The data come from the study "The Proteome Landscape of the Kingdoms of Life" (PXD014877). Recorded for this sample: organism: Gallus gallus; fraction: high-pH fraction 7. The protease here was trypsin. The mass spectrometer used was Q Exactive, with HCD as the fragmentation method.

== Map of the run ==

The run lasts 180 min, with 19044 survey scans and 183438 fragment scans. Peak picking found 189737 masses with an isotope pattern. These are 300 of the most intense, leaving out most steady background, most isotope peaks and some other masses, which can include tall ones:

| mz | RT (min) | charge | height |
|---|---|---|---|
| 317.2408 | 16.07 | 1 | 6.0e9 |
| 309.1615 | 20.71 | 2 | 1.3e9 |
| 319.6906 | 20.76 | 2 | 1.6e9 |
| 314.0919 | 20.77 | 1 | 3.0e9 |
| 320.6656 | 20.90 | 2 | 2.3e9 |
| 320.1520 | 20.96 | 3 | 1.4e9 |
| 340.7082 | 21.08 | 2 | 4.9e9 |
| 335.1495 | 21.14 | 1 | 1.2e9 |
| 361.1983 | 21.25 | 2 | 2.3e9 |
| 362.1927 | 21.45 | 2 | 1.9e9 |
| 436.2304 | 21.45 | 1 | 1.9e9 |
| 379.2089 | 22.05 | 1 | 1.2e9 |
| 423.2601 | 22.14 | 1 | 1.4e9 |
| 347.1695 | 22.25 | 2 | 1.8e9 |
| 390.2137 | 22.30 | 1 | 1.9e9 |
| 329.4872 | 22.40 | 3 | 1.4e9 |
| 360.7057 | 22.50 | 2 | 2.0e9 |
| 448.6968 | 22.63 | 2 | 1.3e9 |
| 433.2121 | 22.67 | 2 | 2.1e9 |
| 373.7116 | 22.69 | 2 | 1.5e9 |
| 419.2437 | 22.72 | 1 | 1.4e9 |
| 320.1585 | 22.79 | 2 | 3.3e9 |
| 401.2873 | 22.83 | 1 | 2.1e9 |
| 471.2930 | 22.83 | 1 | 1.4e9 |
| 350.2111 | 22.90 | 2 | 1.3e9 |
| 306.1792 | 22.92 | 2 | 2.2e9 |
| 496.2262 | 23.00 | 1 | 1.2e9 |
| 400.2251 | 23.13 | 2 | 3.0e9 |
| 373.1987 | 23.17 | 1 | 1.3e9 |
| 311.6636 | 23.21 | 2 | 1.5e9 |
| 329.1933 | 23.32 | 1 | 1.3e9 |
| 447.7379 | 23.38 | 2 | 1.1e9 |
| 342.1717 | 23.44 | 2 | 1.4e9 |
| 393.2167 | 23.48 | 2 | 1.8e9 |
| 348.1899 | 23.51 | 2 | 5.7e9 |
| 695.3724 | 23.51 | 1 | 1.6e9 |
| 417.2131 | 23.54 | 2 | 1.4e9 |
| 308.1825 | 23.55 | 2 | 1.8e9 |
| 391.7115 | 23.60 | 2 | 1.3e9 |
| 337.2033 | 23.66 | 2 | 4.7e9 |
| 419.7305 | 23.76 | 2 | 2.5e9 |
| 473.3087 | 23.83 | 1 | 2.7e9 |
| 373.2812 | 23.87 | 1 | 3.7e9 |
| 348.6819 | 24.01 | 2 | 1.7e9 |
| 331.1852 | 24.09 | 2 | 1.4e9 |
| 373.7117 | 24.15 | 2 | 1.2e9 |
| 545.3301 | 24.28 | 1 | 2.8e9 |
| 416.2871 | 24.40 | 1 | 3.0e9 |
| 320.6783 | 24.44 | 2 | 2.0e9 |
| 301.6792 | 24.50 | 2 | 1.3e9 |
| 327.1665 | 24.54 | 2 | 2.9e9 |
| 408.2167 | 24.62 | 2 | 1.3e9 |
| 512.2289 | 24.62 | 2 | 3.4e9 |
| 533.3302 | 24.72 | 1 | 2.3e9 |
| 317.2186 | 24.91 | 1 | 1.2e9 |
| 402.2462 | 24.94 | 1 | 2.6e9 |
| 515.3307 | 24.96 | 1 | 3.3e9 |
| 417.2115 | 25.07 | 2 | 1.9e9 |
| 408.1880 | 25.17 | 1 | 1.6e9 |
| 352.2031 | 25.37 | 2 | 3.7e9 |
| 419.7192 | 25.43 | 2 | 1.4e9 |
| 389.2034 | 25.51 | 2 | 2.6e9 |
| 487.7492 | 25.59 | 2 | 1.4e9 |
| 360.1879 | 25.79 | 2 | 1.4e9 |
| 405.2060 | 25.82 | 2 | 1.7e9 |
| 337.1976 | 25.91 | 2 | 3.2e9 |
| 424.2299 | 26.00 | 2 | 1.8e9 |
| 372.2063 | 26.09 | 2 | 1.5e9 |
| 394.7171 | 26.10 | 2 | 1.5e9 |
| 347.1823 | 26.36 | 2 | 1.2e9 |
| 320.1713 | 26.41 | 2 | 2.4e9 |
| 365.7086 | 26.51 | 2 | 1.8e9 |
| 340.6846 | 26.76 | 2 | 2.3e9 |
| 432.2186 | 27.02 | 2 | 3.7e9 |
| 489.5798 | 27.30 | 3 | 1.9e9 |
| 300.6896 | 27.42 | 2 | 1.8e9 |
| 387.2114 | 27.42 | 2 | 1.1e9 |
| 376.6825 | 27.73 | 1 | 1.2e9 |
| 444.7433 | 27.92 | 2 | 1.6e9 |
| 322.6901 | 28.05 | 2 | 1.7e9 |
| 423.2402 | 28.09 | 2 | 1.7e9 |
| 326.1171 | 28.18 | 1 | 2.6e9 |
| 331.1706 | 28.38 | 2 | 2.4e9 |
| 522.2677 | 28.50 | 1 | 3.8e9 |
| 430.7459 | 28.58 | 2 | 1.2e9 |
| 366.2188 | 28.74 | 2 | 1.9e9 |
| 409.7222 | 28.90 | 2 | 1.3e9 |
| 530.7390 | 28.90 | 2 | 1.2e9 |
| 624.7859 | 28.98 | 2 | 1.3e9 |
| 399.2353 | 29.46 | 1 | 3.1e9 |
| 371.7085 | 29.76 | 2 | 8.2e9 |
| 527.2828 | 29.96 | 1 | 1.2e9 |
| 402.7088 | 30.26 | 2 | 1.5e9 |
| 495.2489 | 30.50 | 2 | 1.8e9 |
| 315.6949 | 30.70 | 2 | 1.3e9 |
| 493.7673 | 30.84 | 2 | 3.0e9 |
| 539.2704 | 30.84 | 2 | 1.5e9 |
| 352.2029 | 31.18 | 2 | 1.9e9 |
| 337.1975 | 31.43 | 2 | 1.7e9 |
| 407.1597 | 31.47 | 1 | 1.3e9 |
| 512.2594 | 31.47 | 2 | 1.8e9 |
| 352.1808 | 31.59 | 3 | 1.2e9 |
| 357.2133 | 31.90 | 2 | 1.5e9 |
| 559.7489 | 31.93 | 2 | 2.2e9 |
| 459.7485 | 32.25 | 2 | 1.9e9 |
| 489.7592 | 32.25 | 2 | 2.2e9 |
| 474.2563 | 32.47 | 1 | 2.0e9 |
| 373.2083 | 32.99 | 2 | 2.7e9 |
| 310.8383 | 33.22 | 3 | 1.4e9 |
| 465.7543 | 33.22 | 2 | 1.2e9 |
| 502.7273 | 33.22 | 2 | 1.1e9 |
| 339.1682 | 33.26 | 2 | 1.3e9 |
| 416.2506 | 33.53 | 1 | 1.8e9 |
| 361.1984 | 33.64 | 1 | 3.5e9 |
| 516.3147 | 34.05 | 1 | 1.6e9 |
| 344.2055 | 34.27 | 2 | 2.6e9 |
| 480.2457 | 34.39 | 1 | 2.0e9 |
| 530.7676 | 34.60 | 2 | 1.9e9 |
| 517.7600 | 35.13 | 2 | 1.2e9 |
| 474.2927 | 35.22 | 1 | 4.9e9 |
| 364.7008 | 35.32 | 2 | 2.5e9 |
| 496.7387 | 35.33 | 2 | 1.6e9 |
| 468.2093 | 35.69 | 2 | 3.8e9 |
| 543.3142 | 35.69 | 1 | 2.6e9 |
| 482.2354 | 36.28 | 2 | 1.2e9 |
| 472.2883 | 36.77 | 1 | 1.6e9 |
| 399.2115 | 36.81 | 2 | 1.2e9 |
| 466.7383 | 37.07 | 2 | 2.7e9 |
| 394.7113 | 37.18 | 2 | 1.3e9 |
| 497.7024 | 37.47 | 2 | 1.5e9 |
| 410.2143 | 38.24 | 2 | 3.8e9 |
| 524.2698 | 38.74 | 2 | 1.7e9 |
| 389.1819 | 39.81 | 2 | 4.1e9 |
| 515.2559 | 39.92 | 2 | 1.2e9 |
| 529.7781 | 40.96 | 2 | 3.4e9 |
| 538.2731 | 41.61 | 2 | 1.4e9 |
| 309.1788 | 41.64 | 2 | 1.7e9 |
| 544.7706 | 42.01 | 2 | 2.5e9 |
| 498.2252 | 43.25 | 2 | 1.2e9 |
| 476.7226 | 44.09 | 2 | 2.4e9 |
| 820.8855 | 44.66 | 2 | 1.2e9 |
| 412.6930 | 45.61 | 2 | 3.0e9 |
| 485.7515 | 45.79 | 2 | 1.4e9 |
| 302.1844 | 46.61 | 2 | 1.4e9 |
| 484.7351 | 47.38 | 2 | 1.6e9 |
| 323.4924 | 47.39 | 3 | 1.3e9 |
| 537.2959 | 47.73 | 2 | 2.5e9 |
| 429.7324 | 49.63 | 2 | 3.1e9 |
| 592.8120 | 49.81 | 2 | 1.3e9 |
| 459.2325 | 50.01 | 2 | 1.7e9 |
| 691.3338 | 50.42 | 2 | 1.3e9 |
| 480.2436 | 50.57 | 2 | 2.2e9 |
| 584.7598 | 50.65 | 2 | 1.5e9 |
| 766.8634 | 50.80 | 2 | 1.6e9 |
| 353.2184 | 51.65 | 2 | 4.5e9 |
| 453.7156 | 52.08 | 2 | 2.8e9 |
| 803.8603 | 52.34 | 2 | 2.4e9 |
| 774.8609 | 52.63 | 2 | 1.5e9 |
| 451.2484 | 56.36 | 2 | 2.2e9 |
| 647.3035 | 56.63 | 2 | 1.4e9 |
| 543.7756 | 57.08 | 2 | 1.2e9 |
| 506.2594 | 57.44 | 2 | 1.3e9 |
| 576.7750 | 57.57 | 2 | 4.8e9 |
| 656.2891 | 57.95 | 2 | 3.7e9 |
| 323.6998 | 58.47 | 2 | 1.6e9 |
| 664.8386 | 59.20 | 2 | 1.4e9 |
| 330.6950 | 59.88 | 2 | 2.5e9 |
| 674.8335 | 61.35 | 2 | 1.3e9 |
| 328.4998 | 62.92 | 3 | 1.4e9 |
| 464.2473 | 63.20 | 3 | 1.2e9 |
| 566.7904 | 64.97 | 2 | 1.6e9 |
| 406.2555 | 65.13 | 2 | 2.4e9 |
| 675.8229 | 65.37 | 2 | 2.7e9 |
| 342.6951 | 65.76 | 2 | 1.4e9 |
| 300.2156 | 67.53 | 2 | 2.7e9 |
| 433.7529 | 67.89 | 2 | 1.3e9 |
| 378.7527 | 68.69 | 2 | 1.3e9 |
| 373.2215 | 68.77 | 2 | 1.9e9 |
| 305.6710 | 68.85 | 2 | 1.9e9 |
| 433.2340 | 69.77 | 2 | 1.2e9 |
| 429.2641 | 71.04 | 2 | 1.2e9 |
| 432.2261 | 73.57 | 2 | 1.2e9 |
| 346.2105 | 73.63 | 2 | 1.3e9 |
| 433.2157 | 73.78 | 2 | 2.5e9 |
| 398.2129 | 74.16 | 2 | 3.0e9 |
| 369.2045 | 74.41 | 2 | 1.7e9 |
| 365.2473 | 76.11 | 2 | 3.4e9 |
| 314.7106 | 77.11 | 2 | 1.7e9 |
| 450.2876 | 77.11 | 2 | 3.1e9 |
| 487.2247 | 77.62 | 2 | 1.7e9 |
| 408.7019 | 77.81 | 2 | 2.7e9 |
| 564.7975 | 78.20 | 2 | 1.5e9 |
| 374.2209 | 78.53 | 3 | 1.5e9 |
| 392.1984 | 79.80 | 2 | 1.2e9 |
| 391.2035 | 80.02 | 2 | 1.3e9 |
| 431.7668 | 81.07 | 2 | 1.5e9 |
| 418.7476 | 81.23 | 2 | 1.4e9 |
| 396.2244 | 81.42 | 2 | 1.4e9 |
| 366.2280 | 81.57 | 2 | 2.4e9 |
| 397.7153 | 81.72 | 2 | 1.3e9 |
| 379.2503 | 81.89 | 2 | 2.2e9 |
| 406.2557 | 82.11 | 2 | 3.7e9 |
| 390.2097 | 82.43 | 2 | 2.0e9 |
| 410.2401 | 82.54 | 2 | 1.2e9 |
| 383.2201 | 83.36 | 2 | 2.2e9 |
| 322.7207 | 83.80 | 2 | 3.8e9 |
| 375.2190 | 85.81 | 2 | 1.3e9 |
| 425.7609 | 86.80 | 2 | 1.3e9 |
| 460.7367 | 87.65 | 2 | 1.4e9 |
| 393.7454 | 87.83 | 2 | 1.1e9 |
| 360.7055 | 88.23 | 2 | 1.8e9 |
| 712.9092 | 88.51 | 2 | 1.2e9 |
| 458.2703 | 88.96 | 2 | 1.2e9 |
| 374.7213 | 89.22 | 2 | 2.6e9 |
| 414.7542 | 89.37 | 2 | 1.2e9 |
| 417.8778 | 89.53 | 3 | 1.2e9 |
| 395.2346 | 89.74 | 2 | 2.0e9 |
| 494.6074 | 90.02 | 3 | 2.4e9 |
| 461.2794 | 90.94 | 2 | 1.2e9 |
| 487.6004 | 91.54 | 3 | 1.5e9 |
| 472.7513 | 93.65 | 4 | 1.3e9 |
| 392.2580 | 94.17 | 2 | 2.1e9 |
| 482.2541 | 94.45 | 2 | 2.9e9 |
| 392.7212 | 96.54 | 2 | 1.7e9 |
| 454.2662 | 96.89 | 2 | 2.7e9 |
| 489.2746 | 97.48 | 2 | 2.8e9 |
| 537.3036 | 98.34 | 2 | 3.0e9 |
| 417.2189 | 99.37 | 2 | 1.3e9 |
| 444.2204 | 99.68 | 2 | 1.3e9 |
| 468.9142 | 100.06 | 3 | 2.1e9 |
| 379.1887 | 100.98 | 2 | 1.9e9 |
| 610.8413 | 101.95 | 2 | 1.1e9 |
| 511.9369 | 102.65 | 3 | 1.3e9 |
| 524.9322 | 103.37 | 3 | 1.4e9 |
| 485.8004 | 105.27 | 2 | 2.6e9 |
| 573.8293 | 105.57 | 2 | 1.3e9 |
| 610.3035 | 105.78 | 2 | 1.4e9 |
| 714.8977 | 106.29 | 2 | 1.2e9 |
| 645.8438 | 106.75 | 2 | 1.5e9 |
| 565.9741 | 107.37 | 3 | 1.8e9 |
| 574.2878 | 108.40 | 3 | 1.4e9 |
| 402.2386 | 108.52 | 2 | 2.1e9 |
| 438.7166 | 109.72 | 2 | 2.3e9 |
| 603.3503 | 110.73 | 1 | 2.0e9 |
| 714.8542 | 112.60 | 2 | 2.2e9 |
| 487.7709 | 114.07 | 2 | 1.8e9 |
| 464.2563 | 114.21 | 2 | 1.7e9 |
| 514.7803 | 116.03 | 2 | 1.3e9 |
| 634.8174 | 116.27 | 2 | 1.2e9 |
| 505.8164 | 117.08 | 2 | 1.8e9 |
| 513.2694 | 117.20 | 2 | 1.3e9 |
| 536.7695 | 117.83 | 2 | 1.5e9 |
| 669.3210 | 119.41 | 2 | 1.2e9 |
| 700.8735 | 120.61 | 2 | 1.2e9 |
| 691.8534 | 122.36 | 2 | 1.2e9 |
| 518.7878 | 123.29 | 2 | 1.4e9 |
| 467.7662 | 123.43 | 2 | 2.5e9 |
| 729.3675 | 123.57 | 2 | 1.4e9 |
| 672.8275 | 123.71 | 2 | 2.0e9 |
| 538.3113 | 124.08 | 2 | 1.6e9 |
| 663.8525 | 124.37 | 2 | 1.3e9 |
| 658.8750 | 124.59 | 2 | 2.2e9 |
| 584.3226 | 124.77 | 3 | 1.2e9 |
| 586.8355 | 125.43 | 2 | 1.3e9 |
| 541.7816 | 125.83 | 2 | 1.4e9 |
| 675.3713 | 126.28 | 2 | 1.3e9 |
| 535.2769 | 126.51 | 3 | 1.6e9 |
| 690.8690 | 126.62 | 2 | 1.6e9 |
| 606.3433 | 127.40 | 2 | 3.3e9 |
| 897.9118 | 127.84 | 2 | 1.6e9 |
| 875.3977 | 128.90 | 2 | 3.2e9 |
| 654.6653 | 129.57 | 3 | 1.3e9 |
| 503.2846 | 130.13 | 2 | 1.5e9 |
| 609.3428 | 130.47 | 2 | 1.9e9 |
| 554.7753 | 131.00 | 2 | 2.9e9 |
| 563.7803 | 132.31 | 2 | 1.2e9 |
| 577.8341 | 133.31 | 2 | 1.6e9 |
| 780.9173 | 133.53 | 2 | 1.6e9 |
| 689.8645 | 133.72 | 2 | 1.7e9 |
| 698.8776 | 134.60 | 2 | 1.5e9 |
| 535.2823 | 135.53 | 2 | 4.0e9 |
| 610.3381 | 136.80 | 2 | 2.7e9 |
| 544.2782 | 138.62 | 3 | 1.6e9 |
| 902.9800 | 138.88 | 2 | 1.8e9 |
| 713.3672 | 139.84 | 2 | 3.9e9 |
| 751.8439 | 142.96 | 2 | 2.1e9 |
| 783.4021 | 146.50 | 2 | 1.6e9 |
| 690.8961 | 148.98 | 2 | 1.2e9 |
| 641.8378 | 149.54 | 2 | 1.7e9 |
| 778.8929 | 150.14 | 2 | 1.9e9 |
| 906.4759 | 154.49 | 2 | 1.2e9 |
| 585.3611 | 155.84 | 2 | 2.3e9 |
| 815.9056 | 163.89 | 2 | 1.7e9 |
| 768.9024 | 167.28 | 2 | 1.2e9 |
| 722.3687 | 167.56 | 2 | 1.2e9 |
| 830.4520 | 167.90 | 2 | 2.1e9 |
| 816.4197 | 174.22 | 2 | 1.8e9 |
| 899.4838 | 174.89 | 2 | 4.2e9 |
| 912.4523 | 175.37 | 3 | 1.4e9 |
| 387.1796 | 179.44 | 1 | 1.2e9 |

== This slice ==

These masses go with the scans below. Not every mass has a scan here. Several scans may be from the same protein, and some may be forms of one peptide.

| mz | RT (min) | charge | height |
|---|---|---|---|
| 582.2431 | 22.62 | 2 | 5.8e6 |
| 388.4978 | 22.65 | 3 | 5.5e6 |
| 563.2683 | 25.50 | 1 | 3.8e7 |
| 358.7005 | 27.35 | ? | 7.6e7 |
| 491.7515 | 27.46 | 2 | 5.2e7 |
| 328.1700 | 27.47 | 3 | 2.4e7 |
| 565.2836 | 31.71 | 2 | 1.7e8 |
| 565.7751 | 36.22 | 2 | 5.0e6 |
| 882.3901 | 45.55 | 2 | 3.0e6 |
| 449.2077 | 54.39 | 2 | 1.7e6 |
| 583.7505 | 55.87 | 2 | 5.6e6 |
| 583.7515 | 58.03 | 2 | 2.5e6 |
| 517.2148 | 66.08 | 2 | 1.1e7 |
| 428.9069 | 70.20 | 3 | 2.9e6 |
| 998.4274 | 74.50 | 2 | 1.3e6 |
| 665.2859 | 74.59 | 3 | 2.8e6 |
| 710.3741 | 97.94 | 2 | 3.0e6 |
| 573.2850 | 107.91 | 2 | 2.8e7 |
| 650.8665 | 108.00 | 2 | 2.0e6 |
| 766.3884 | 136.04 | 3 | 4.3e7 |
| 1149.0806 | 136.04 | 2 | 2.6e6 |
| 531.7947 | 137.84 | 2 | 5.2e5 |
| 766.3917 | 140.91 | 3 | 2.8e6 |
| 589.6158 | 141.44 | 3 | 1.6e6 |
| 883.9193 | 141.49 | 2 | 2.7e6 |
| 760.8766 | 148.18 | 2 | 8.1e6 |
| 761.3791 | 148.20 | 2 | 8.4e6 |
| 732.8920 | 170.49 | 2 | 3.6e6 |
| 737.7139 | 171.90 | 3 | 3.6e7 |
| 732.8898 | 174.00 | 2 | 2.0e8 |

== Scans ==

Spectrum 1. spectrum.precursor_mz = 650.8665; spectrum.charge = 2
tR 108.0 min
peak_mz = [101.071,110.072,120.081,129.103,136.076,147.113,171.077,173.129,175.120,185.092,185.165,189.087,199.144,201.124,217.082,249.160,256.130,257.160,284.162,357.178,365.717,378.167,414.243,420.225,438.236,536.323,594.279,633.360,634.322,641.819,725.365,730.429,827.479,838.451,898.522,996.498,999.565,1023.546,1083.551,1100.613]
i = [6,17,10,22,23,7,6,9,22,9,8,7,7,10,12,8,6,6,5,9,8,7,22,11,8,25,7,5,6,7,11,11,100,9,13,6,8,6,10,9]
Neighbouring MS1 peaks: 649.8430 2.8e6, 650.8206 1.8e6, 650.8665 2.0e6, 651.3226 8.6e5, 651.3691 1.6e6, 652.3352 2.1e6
Peak annotations:
175.120	y1+
536.323	y4+
730.429	y6+
365.717	y6++
827.479	y7+
414.243	y7++
898.522	y8+
999.565	y9+
1100.613	y10+
201.124	b2+
284.162	b3-H2O+
173.129	a2+
120.081	immonium F
First choice: VTTTAPPPFLTR
Match confidence: 99%
From: Proline rich nuclear receptor coactivator 1 (PNRC1, Q5ZII5)

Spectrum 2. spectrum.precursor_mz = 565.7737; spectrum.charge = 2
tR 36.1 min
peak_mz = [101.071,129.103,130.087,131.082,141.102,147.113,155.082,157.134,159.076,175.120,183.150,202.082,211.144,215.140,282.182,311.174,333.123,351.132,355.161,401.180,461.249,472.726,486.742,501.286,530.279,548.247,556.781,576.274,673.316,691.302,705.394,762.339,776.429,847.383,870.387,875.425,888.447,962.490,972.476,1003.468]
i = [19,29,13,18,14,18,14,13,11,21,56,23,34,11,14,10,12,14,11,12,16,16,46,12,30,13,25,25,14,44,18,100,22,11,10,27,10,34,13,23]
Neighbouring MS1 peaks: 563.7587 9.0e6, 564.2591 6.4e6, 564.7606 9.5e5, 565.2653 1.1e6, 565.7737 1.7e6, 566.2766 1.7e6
Peak annotations:
175.120	y1+
461.249	y4+
576.274	y5+
691.302	y6+
762.339	y7+
875.425	y8+
972.476	y9+
486.742	y9++
159.076	b2+
131.082	a2+
282.182	internal APL
101.071	immonium Q
First choice: SAPLAN(+0.98)DSQAR
Match confidence: 99%
From: Phosphatidylinositol 5-phosphate 4-kinase type-2 alpha (PIP4K2A, Q5F356)

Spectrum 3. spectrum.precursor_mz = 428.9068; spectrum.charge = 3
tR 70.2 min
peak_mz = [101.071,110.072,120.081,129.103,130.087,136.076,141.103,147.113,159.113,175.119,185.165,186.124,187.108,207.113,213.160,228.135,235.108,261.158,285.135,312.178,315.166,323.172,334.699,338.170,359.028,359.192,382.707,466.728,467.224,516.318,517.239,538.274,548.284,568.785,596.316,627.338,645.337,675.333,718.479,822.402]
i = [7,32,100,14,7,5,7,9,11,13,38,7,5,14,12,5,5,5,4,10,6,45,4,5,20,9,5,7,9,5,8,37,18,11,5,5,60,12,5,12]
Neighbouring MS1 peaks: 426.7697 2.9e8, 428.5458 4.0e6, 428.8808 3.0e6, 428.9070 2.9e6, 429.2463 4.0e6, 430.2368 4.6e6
Peak annotations:
147.113	y1+
261.158	y2+
627.338	b5+
382.707	b6++
129.103	y1-H2O+
130.087	y1-NH3+
141.103	b2-H2O++
110.072	immonium H
120.081	immonium F
First choice: IK(+57.02)VDNHLFNK
Match confidence: 25%
Lower-ranked matches: IKVDNH(+57.02)LFNK (confidence 5%); (+57.02)-IKVDNHLFNK (confidence 5%); none of these (confidence 65%)
The fragments leave the site open.
From: Phosphatidylinositol 5-phosphate 4-kinase type-2 alpha (PIP4K2A, Q5F356) (or a close relative), if the peptide is right

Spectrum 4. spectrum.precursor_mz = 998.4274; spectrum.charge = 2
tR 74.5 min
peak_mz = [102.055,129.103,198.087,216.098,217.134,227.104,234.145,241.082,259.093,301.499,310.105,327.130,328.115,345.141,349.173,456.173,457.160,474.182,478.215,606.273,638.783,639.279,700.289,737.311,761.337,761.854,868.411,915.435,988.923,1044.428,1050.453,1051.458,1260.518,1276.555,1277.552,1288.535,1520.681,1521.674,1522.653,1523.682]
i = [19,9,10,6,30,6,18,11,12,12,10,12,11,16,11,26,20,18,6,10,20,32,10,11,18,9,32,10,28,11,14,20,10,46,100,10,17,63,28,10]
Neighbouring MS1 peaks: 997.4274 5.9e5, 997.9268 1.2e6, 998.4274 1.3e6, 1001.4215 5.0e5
Peak annotations:
234.145	y2+
349.173	y3+
478.215	y4+
606.273	y5+
737.311	y6+
1050.453	y9+
1276.555	y11+
638.783	y11++
1520.681	y13+
216.098	b2+
345.141	b3+
474.182	b4+
129.103	y1-H2O+
198.087	b2-H2O+
327.130	b3-H2O+
328.115	b3-NH3+
456.173	b4-H2O+
457.160	b4-NH3+
700.289	b6-H2O+
988.923	parent-NH3++
227.104	internal EP
241.082	internal EE-H2O
259.093	internal EE
102.055	immonium E
639.279	y11++ isotope
1051.458	y9+ isotope
1277.552	y11+ isotope
1521.674	y13+ isotope
First choice: QSEEPFPEGQQMQEDSK selected as M+2
Match confidence: 99%
From: C2H2-type domain-containing protein (LOC101749138, A0A8V1A2Z5)

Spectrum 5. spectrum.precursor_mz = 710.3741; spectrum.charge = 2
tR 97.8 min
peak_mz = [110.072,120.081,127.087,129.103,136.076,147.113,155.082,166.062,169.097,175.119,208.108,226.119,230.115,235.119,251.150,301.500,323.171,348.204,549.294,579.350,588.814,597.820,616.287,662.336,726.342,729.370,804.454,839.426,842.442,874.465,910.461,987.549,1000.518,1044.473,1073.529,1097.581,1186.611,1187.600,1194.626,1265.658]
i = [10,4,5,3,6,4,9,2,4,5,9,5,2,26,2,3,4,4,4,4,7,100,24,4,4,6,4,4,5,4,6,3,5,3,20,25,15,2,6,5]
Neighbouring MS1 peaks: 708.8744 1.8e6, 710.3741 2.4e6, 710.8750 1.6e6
Peak annotations:
175.119	y1+
616.287	y5+
729.370	y6+
842.442	y7+
1000.518	y9+
1097.581	y10+
549.294	y10++
1194.626	y11+
597.820	y11++
1265.658	y12+
155.082	b2+
226.119	b3+
323.171	b4+
804.454	b9+
588.814	y11-H2O++
208.108	b3-H2O+
127.087	a2+
169.097	internal PA
579.350	internal PPGTLL
First choice: GPAPPGTLLPPC(+57.02)SR
Match confidence: 99%
From: C2H2-type domain-containing protein (LOC101749138, A0A8V1A2Z5)

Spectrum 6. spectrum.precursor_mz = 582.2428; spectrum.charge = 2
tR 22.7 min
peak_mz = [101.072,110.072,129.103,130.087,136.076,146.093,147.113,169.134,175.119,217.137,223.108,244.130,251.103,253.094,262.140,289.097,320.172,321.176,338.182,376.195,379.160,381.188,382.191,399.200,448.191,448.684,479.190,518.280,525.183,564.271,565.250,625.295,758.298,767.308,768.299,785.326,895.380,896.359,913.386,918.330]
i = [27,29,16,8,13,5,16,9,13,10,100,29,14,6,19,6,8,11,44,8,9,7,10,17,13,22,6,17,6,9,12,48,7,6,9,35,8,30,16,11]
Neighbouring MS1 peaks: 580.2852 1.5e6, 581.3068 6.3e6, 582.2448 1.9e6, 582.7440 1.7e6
Peak annotations:
147.113	y1+
262.140	y2+
399.200	y3+
625.295	y5+
785.326	y6+
913.386	y7+
251.103	b2+
379.160	b3+
129.103	y1-H2O+
130.087	y1-NH3+
244.130	y2-H2O+
381.188	y3-H2O+
767.308	y6-H2O+
768.299	y6-NH3+
895.380	y7-H2O+
896.359	y7-NH3+
448.191	y7-H2O++
448.684	y7-NH3++
223.108	a2+
253.094	internal HD
289.097	internal QC(+57.02)
479.190	internal PEHD
101.072	immonium Q
110.072	immonium H
136.076	immonium Y
First choice: SYQC(+57.02)PEHDK
Match confidence: 99%
From: C2H2-type domain-containing protein (LOC101749138, A0A8V1A2Z5)

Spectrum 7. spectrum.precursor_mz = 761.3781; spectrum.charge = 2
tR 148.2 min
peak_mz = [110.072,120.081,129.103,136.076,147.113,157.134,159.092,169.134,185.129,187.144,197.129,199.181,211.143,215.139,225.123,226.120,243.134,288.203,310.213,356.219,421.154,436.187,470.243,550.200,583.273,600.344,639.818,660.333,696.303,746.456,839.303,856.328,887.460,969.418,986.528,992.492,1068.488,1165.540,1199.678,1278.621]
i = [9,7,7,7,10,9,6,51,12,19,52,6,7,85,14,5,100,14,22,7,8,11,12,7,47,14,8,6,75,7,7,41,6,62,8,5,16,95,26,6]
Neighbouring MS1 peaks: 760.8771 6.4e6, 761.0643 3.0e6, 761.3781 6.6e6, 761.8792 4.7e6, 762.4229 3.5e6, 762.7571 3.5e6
Peak annotations:
147.113	y1+
436.187	y3+
696.303	y5+
856.328	y6+
969.418	y7+
1068.488	y8+
1165.540	y9+
583.273	y9++
1278.621	y10+
639.818	y10++
243.134	b2+
356.219	b3+
129.103	y1-H2O+
839.303	y6-NH3+
225.123	b2-H2O+
215.139	a2+
169.134	internal PV-CO
197.129	internal PV
211.143	internal LP
310.213	internal LPV
421.154	internal C(+57.02)PY
470.243	internal PVLC(+57.02)
550.200	internal PYC(+57.02)E
136.076	immonium Y
First choice: ELLPVLC(+57.02)PYC(+57.02)EK selected as M+1
Match confidence: 99%
From: Zinc finger AN1-type containing 1 (ZFAND1, A0A1D5PDC2)

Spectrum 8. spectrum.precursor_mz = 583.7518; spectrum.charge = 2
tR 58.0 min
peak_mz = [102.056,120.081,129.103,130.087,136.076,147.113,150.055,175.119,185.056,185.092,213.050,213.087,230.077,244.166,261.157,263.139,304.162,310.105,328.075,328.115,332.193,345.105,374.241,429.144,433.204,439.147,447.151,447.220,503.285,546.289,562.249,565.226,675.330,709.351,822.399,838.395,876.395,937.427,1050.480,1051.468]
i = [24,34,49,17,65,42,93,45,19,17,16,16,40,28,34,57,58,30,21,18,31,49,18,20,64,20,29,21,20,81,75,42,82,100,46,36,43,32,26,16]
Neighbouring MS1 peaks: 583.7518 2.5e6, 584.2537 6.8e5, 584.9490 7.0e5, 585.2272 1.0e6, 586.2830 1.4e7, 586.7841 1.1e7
Peak annotations:
147.113	y1+
332.193	y3+
447.220	y4+
562.249	y5+
675.330	y6+
822.399	y7+
937.427	y8+
1051.468	y9+
230.077	b2+
345.105	b3+
129.103	y1-H2O+
130.087	y1-NH3+
213.050	b2-NH3+
328.075	b3-NH3+
120.081	immonium F
First choice: DNDFIN(+0.98)DGQK
Match confidence: 99%
From: Phosphatidylinositol 5-phosphate 4-kinase type-2 alpha (PIP4K2A, Q5F356)

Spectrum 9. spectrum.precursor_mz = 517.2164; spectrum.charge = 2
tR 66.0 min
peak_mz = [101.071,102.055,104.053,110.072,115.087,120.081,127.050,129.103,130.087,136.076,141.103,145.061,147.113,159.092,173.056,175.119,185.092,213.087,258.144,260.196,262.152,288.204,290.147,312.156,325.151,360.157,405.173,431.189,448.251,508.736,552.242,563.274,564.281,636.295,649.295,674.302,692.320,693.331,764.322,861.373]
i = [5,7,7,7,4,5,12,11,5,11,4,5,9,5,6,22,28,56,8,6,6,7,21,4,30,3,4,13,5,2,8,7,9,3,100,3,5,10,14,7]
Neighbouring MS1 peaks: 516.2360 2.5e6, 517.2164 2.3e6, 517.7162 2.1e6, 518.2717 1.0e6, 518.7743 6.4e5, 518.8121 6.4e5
Peak annotations:
175.119	y1+
290.147	y2+
405.173	y3+
552.242	y4+
649.295	y5+
325.151	y5++
764.322	y6+
861.373	y7+
431.189	y7++
173.056	b2+
145.061	a2+
185.092	internal DP-CO
213.087	internal DP
360.157	internal DPF
120.081	immonium F
First choice: GDPDPFDDR
Match confidence: 98%
From: DDB1- and CUL4-associated factor 1 (DCAF1, Q9Y4B6, Homo sapiens)

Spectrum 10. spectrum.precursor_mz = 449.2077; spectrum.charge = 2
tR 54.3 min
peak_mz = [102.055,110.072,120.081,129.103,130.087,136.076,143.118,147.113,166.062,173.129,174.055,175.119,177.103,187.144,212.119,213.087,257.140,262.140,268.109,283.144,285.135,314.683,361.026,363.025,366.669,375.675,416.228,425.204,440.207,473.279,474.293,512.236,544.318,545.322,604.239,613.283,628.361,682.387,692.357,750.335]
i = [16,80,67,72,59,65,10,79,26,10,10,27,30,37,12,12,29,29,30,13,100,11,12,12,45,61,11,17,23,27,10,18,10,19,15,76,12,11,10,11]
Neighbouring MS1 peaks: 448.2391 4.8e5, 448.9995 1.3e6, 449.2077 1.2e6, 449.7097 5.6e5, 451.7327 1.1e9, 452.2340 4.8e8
Peak annotations:
147.113	y1+
262.140	y2+
425.204	y3+
512.236	y4+
613.283	y5+
375.675	y6++
285.135	b2+
129.103	y1-H2O+
130.087	y1-NH3+
366.669	y6-H2O++
257.140	a2+
440.207	parent-H2O++
110.072	immonium H
120.081	immonium F
136.076	immonium Y
First choice: FHTSYDK
Match confidence: 99%
From: Phosphatidylinositol 5-phosphate 4-kinase type-2 alpha (PIP4K2A, Q5F356)

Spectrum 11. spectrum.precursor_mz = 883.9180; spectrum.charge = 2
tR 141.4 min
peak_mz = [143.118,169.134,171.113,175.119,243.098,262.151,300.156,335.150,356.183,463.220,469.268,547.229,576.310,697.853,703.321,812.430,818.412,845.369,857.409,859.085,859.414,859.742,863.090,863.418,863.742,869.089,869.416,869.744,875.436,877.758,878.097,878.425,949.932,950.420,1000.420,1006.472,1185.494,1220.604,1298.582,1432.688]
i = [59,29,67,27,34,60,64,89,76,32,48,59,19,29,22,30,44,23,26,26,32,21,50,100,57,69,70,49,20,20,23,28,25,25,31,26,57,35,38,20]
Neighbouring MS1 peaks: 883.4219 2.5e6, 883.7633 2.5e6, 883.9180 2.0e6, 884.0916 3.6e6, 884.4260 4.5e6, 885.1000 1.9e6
Peak annotations:
175.119	y1+
335.150	y2+
547.229	y4+
703.321	y6+
1000.420	y8+
1185.494	y10+
1298.582	y11+
243.098	b2+
356.183	b3+
469.268	b4+
1220.604	b11+
1432.688	b13+
First choice: (+42.01)-AELLLGQHC(+57.02)GVPDC(+57.02)R
Match confidence: 99%
From: Zinc finger AN1-type containing 1 (ZFAND1, A0A1D5PDC2)

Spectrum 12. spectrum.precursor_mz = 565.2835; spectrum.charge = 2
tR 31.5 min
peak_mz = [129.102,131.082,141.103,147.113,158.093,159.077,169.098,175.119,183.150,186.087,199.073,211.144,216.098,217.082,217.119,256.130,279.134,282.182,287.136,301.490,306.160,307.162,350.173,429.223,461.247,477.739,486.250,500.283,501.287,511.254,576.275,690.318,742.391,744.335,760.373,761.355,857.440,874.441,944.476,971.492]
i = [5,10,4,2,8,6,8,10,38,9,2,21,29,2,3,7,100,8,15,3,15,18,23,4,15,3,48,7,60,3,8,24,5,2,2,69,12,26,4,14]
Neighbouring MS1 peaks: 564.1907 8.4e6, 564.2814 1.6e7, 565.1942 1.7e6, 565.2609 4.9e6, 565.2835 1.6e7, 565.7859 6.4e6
Relative to scan 2, this peptide measures about 0.98 Da lighter. Recurring here: that scan's b2+, y1+, y4+ and y5+. Moved by the same mass, divided by the ion's charge: that scan's y6+ to 690.318, y7+ to 761.355, y8+ to 874.441, y9+ to 971.492, y9++ to 486.250.
Peak annotations:
175.119	y1+
461.247	y4+
576.275	y5+
690.318	y6+
761.355	y7+
874.441	y8+
971.492	y9+
486.250	y9++
159.077	b2+
256.130	b3+
158.093	y1-NH3+
744.335	y7-NH3+
477.739	y9-NH3++
131.082	a2+
282.182	internal APL
287.136	internal SQA
511.254	internal PLAND
First choice: SAPLANDSQAR
Match confidence: 99%
From: Phosphatidylinositol 5-phosphate 4-kinase type-2 alpha (PIP4K2A, Q5F356)

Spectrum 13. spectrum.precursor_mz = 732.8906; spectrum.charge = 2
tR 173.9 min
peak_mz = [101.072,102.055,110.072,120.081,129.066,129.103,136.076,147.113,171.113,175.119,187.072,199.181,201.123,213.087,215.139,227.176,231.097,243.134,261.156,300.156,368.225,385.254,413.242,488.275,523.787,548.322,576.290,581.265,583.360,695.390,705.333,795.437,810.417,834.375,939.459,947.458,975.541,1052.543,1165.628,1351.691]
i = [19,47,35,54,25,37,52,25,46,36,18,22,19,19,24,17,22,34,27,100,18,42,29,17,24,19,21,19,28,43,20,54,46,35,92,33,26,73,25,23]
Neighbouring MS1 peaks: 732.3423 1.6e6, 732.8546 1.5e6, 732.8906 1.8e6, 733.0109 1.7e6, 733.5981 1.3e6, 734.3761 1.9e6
Peak annotations:
175.119	y1+
385.254	y3+
548.322	y4+
695.390	y5+
810.417	y6+
939.459	y7+
1052.543	y8+
1165.628	y9+
1351.691	y11+
171.113	b2+
300.156	b3+
413.242	b4+
187.072	internal GE
199.181	internal LL-CO
215.139	internal EL-CO
227.176	internal LL
243.134	internal EL
102.055	immonium E
120.081	immonium F
136.076	immonium Y
First choice: IGELLEDFYPIR
Match confidence: 99%
From: NADH dehydrogenase [ubiquinone] 1 subunit C2 (NDUFC2, A0A1D5NUY6)

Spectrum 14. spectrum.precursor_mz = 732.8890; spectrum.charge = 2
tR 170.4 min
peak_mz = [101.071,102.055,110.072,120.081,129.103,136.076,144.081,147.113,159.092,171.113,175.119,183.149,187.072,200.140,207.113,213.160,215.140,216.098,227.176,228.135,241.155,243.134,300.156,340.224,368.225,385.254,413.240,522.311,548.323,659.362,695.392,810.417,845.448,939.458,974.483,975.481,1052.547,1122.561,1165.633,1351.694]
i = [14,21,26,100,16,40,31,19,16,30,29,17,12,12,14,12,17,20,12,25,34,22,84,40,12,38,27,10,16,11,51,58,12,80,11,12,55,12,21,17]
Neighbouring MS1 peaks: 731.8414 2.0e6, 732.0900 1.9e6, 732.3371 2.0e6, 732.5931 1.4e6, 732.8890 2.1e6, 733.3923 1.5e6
Same precursor as scan 13, but 4 min earlier. Shared peaks include that scan's y3+, y4+, y5+, y6+, y7+, y8+, y9+ and y11+.
Peak annotations:
175.119	y1+
385.254	y3+
548.323	y4+
695.392	y5+
810.417	y6+
939.458	y7+
1052.547	y8+
1165.633	y9+
1351.694	y11+
171.113	b2+
300.156	b3+
413.240	b4+
368.225	y3-NH3+
187.072	internal GE
215.140	internal EL-CO
227.176	internal LL
243.134	internal EL
102.055	immonium E
120.081	immonium F
136.076	immonium Y
First choice: IGELLEDFYPIR
Match confidence: 99%
From: NADH dehydrogenase [ubiquinone] 1 subunit C2 (NDUFC2, A0A1D5NUY6)

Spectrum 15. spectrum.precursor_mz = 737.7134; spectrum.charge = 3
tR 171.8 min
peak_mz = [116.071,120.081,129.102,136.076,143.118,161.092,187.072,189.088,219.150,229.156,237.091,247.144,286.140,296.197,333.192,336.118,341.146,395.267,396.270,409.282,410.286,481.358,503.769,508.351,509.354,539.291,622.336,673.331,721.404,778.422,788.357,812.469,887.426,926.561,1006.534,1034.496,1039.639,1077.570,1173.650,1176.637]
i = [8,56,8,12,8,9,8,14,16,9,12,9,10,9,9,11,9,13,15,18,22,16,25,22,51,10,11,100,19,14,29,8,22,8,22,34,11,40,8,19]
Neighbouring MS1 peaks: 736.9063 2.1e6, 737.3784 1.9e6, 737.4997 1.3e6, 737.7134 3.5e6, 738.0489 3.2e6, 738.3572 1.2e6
Peak annotations:
333.192	y2+
673.331	y6+
788.357	y7+
887.426	y8+
1034.496	y9+
622.336	b7+
721.404	b8+
778.422	b9+
1006.534	b11+
503.769	b11++
1077.570	b12+
539.291	b12++
1176.637	b13+
129.102	y1-H2O+
187.072	internal DA
219.150	internal VF-CO
247.144	internal VF
286.140	internal GLD
341.146	internal PGGE
120.081	immonium F
First choice: SGLVHGAVGLDAVFVDPGGEWK selected as M+1
Match confidence: 90%
From: N-terminal kinase-like protein (SCYL1, A0A8V0X7W2)

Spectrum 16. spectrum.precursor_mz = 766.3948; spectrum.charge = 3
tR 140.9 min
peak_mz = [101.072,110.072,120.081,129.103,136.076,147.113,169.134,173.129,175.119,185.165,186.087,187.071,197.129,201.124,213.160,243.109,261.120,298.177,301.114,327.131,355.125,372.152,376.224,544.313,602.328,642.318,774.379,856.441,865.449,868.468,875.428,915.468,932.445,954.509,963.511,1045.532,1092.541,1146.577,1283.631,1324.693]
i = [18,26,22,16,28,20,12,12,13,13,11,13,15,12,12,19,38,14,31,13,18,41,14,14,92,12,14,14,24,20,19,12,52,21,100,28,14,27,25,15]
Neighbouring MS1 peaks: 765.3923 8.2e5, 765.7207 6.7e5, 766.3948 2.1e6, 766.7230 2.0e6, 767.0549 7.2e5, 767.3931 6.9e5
Peak annotations:
175.119	y1+
602.328	y6+
774.379	y8+
875.428	y9+
932.445	y10+
1045.532	y11+
1146.577	y12+
1283.631	y13+
642.318	y13++
865.449	y17++
963.511	y19++
187.071	b2+
372.152	b4+
915.468	b9+
856.441	y17-H2O++
954.509	y19-H2O++
355.125	b4-NH3+
169.134	internal PV-CO
173.129	internal VT-CO
186.087	internal GQ
197.129	internal PV
201.124	internal VT
298.177	internal PVT
301.114	internal DGQ
544.313	internal PVTVF
101.072	immonium Q
110.072	immonium H
120.081	immonium F
First choice: ADGQPVTVFVHTLGTGDPTGTAR
Match confidence: 90%
From: N-terminal kinase-like protein (SCYL1, A0A8V0X7W2)

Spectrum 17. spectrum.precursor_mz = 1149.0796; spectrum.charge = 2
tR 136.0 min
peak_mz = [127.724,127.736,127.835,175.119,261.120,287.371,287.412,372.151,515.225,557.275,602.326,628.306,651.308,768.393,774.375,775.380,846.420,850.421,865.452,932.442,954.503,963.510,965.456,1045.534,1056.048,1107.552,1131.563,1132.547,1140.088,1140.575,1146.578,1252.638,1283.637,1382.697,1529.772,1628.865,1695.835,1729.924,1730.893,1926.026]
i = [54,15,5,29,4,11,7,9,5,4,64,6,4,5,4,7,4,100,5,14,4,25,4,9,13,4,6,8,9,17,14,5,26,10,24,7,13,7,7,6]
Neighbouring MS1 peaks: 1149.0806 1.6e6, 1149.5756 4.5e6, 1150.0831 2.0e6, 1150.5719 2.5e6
Same neutral mass as scan 16, at another charge, but 5 min earlier. Recurring here: scan 16's y6+, y8+, y10+, y11+, y12+, y13+, y17++ and y19++.
Peak annotations:
175.119	y1+
602.326	y6+
774.375	y8+
932.442	y10+
1045.534	y11+
1146.578	y12+
1283.637	y13+
1382.697	y14+
1529.772	y15+
865.452	y17++
1926.026	y19+
963.510	y19++
1056.048	y21++
372.151	b4+
768.393	b8+
1252.638	b12+
1695.835	b17+
954.503	y19-H2O++
651.308	b7-H2O+
1140.088	parent-H2O++
1140.575	parent-NH3++
First choice: ADGQPVTVFVHTLGTGDPTGTAR
Match confidence: 99%
From: N-terminal kinase-like protein (SCYL1, A0A8V0X7W2)

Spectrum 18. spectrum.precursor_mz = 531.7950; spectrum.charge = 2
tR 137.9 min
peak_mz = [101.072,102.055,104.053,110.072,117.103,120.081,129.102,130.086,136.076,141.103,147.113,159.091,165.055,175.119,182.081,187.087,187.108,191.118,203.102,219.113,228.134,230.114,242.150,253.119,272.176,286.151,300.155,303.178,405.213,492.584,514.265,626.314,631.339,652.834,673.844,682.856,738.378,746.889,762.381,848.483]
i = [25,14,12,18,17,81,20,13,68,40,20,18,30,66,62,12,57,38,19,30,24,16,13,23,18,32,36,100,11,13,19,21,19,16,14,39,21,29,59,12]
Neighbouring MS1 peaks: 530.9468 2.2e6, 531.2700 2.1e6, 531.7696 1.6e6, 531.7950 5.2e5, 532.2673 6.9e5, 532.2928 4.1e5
Peak annotations:
147.113	y1+
848.483	y7+
129.102	y1-H2O+
130.086	y1-NH3+
187.108	a2+
101.072	immonium Q
102.055	immonium E
120.081	immonium F
First choice: DVEFLAQLK
Match confidence: 40%
Lower-ranked matches: none of these (confidence 60%)
From: Phosphatidylinositol 5-phosphate 4-kinase type-2 alpha (PIP4K2A, Q5F356) (or a close relative), if the peptide is right

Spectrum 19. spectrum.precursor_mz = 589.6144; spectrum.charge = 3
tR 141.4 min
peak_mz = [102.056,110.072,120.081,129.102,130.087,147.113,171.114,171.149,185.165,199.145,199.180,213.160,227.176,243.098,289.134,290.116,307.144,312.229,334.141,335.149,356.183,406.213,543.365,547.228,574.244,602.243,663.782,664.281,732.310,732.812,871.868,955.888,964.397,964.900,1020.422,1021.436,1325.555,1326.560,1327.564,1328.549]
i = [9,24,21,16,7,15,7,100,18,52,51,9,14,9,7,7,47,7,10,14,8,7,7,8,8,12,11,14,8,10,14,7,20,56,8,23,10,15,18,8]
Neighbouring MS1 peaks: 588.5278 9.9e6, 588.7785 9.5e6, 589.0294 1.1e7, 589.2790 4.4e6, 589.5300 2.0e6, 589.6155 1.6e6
Same neutral mass as scan 11, at another charge and at about the same time. The peaks in common include that scan's b2+, b3+, y2+ and y4+.
Peak annotations:
335.149	y2+
547.228	y4+
243.098	b2+
356.183	b3+
102.056	immonium E
110.072	immonium H
First choice: (+42.01)-AELLLGQHC(+57.02)GVPDC(+57.02)R
Match confidence: 90%
From: Zinc finger AN1-type containing 1 (ZFAND1, A0A1D5PDC2)

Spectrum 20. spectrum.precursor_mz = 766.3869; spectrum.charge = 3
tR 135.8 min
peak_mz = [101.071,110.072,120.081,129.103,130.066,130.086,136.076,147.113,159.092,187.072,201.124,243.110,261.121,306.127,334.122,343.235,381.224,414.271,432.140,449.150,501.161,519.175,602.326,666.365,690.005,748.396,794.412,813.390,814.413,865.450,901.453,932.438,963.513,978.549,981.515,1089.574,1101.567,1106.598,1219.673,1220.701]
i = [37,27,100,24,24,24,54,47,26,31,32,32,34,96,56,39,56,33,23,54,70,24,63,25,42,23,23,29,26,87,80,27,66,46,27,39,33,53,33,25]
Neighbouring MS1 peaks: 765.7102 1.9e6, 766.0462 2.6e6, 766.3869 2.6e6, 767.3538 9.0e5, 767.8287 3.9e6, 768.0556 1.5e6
Same neutral mass as scan 17, in a different charge state and at about the same time. Recurring here: that scan's y6+, y10+, y17++ and y19++.
Peak annotations:
602.326	y6+
932.438	y10+
865.450	y17++
963.513	y19++
187.072	b2+
101.071	immonium Q
110.072	immonium H
120.081	immonium F
First choice: ADGQPVTVFVHTLGTGDPTGTAR
Match confidence: 60%
Lower-ranked matches: none of these (confidence 40%)
From: N-terminal kinase-like protein (SCYL1, A0A8V0X7W2), if the peptide is right

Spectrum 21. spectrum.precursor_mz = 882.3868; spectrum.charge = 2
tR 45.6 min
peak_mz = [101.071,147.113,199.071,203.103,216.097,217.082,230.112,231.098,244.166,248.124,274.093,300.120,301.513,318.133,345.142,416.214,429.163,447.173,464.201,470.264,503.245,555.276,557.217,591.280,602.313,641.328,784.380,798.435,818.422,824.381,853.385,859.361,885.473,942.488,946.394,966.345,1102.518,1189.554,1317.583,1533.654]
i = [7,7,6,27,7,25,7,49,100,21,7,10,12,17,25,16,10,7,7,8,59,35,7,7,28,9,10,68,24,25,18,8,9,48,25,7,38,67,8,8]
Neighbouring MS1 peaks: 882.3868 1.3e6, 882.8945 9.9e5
Peak annotations:
147.113	y1+
244.166	y2+
416.214	y4+
503.245	y5+
602.313	y6+
798.435	y8+
885.473	y9+
942.488	y10+
1102.518	y11+
1189.554	y12+
231.098	b2+
318.133	b3+
447.173	b4+
966.345	b9+
300.120	b3-H2O+
429.163	b4-H2O+
557.217	b5-H2O+
203.103	a2+
199.071	internal ES-H2O
216.097	internal QS
217.082	internal ES
345.142	internal SEQ
555.276	internal PVVSGD
101.071	immonium Q
First choice: TESEQSC(+57.02)GSPVVSGDPK
Match confidence: 90%
From: Forkhead box protein N3 (FOXN3, A0A8V0YXQ2)

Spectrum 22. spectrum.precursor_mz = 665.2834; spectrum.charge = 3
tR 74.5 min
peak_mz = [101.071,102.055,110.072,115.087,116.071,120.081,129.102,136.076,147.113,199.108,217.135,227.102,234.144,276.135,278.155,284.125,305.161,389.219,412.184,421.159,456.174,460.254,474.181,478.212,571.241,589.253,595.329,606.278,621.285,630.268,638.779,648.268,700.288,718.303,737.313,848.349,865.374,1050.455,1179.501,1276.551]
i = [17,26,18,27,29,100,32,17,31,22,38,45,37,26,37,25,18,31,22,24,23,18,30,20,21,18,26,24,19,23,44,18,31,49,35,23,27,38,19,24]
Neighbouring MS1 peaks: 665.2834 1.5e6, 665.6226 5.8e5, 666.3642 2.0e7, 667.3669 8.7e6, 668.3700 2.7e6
Peak annotations:
147.113	y1+
234.144	y2+
478.212	y4+
606.278	y5+
737.313	y6+
865.374	y7+
1050.455	y9+
1179.501	y10+
1276.551	y11+
638.779	y11++
474.181	b4+
571.241	b5+
718.303	b6+
129.102	y1-H2O+
589.253	y5-NH3+
848.349	y7-NH3+
630.268	y11-NH3++
456.174	b4-H2O+
700.288	b6-H2O+
101.071	a1+
199.108	internal EP-CO
227.102	internal EP
284.125	internal PEG
412.184	internal PEGQ
102.055	immonium E
120.081	immonium F
First choice: QSEEPFPEGQQMQEDSK
Match confidence: 99%
From: C2H2-type domain-containing protein (LOC101749138, A0A8V1A2Z5)

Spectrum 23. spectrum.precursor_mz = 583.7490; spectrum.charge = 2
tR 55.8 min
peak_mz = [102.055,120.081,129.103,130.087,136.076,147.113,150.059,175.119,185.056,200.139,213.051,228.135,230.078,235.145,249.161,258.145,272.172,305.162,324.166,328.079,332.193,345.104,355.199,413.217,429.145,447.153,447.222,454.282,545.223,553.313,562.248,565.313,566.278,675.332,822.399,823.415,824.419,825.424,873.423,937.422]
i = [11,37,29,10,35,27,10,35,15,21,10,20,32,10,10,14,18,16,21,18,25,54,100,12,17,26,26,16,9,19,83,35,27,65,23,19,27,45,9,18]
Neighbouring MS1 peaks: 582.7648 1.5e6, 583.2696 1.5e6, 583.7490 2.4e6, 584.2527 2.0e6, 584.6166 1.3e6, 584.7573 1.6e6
The same precursor as scan 8, but 2 min earlier. Shared peaks include that scan's b3+, y1+, y3+, y4+, y5+, y6+, y7+ and y8+.
Peak annotations:
147.113	y1+
332.193	y3+
447.222	y4+
562.248	y5+
675.332	y6+
822.399	y7+
937.422	y8+
230.078	b2+
345.104	b3+
129.103	y1-H2O+
130.087	y1-NH3+
258.145	y2-NH3+
545.223	y5-NH3+
213.051	b2-NH3+
328.079	b3-NH3+
120.081	immonium F
First choice: DNDFIN(+0.98)DGQK
Match confidence: 98%
From: Phosphatidylinositol 5-phosphate 4-kinase type-2 alpha (PIP4K2A, Q5F356)

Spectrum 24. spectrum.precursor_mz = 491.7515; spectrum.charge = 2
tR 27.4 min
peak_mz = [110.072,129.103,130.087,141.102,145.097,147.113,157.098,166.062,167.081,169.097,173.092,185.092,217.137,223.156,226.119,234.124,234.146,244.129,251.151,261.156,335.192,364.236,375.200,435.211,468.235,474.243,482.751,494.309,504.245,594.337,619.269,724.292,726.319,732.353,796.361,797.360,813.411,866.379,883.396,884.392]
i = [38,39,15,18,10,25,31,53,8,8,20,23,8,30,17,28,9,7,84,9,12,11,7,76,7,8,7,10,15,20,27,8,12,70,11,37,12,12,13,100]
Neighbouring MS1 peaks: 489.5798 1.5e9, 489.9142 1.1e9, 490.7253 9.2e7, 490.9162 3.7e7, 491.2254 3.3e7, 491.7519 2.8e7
Peak annotations:
147.113	y1+
261.156	y2+
375.200	y3+
504.245	y4+
619.269	y5+
732.353	y6+
435.211	y7++
251.151	b2+
364.236	b3+
129.103	y1-H2O+
130.087	y1-NH3+
244.129	y2-NH3+
223.156	a2+
482.751	parent-H2O++
110.072	immonium H
First choice: IHIDENNK
Match confidence: 99%
From: Phosphatidylinositol 5-phosphate 4-kinase type-2 alpha (PIP4K2A, Q5F356)

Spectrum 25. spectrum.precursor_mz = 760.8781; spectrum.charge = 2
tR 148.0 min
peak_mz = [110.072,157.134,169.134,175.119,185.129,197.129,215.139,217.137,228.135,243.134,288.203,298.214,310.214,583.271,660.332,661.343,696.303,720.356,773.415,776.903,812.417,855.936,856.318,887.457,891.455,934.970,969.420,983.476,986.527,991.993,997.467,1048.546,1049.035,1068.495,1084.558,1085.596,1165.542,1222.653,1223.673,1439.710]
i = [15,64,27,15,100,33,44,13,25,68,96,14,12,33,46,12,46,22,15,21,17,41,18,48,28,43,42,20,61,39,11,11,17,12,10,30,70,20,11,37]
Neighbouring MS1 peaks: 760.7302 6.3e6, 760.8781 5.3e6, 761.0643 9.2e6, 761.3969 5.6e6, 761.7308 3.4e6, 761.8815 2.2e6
Peak annotations:
696.303	y5+
969.420	y7+
1068.495	y8+
1165.542	y9+
583.271	y9++
243.134	b2+
215.139	a2+
310.214	internal LPV
First choice: ELLPVLC(+57.02)PYC(+57.02)EK
Match confidence: 99%
From: Zinc finger AN1-type containing 1 (ZFAND1, A0A1D5PDC2)

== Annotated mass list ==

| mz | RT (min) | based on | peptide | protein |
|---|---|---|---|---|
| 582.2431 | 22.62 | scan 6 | SYQC(+57.02)PEHDK | C2H2-type domain-containing protein (A0A8V1A2Z5) |
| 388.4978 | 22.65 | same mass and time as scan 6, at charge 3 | SYQC(+57.02)PEHDK | C2H2-type domain-containing protein (A0A8V1A2Z5) |
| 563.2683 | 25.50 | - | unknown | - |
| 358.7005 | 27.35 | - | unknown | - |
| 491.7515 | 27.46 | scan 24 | IHIDENNK | PIP4K2A |
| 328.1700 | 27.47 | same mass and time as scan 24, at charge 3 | IHIDENNK | PIP4K2A |
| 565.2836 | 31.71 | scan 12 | SAPLANDSQAR | PIP4K2A |
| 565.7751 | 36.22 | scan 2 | SAPLAN(+0.98)DSQAR | PIP4K2A |
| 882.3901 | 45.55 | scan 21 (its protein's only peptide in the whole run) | TESEQSC(+57.02)GSPVVSGDPK | FOXN3 (rests on one peptide) |
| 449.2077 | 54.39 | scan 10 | FHTSYDK | PIP4K2A |
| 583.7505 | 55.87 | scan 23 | DNDFIN(+0.98)DGQK | PIP4K2A |
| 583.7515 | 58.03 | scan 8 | DNDFIN(+0.98)DGQK | PIP4K2A |
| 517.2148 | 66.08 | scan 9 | GDPDPFDDR | DCAF1 |
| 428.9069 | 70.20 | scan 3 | IK(+57.02)VDNHLFNK (only a guess) | PIP4K2A (or a close relative), if the peptide is right |
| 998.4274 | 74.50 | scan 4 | QSEEPFPEGQQMQEDSK selected as M+2 | C2H2-type domain-containing protein (A0A8V1A2Z5) |
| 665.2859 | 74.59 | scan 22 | QSEEPFPEGQQMQEDSK | C2H2-type domain-containing protein (A0A8V1A2Z5) |
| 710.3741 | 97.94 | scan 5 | GPAPPGTLLPPC(+57.02)SR | C2H2-type domain-containing protein (A0A8V1A2Z5) |
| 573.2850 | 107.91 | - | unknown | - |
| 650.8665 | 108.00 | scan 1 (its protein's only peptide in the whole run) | VTTTAPPPFLTR | PNRC1 (rests on one peptide) |
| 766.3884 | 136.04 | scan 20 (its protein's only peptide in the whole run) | ADGQPVTVFVHTLGTGDPTGTAR (uncertain) | SCYL1, if the peptide is right (rests on one peptide) |
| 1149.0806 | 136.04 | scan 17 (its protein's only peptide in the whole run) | ADGQPVTVFVHTLGTGDPTGTAR | SCYL1 (rests on one peptide) |
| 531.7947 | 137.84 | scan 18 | DVEFLAQLK (only a guess) | PIP4K2A (or a close relative), if the peptide is right |
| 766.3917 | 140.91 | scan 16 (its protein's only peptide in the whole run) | ADGQPVTVFVHTLGTGDPTGTAR | SCYL1 (rests on one peptide) |
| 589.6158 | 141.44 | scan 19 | (+42.01)-AELLLGQHC(+57.02)GVPDC(+57.02)R | ZFAND1 |
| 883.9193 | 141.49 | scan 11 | (+42.01)-AELLLGQHC(+57.02)GVPDC(+57.02)R | ZFAND1 |
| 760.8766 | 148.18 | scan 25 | ELLPVLC(+57.02)PYC(+57.02)EK | ZFAND1 |
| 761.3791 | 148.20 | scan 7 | ELLPVLC(+57.02)PYC(+57.02)EK selected as M+1 | ZFAND1 |
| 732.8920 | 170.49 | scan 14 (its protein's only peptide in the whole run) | IGELLEDFYPIR | NDUFC2 (rests on one peptide) |
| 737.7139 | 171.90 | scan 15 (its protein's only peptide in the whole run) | SGLVHGAVGLDAVFVDPGGEWK selected as M+1 | SCYL1 (rests on one peptide) |
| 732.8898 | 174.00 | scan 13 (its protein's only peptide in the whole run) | IGELLEDFYPIR | NDUFC2 (rests on one peptide) |

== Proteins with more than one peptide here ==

- Scans 2, 8, 10, 12, 23 and 24: 4 peptides of Phosphatidylinositol 5-phosphate 4-kinase type-2 alpha (PIP4K2A, Q5F356). These scans cover residues 118-128, 133-139 and 234-251 of its 405 residues. Scans 3 and 18 may belong here too.
- Scans 4, 5, 6 and 22: 3 peptides of C2H2-type domain-containing protein (LOC101749138, A0A8V1A2Z5). These scans cover residues 170-186, 662-670 and 958-971 of its 1109 residues.
- Scans 7, 11, 19 and 25: 2 peptides of Zinc finger AN1-type containing 1 (ZFAND1, A0A1D5PDC2). These scans cover residues 2-16 and 73-84 of its 269 residues.
- Scans 15, 16 and 17: 2 peptides of N-terminal kinase-like protein (SCYL1, A0A8V0X7W2). These scans cover residues 38-60 and 132-153 of its 742 residues. Scan 20 may belong here too.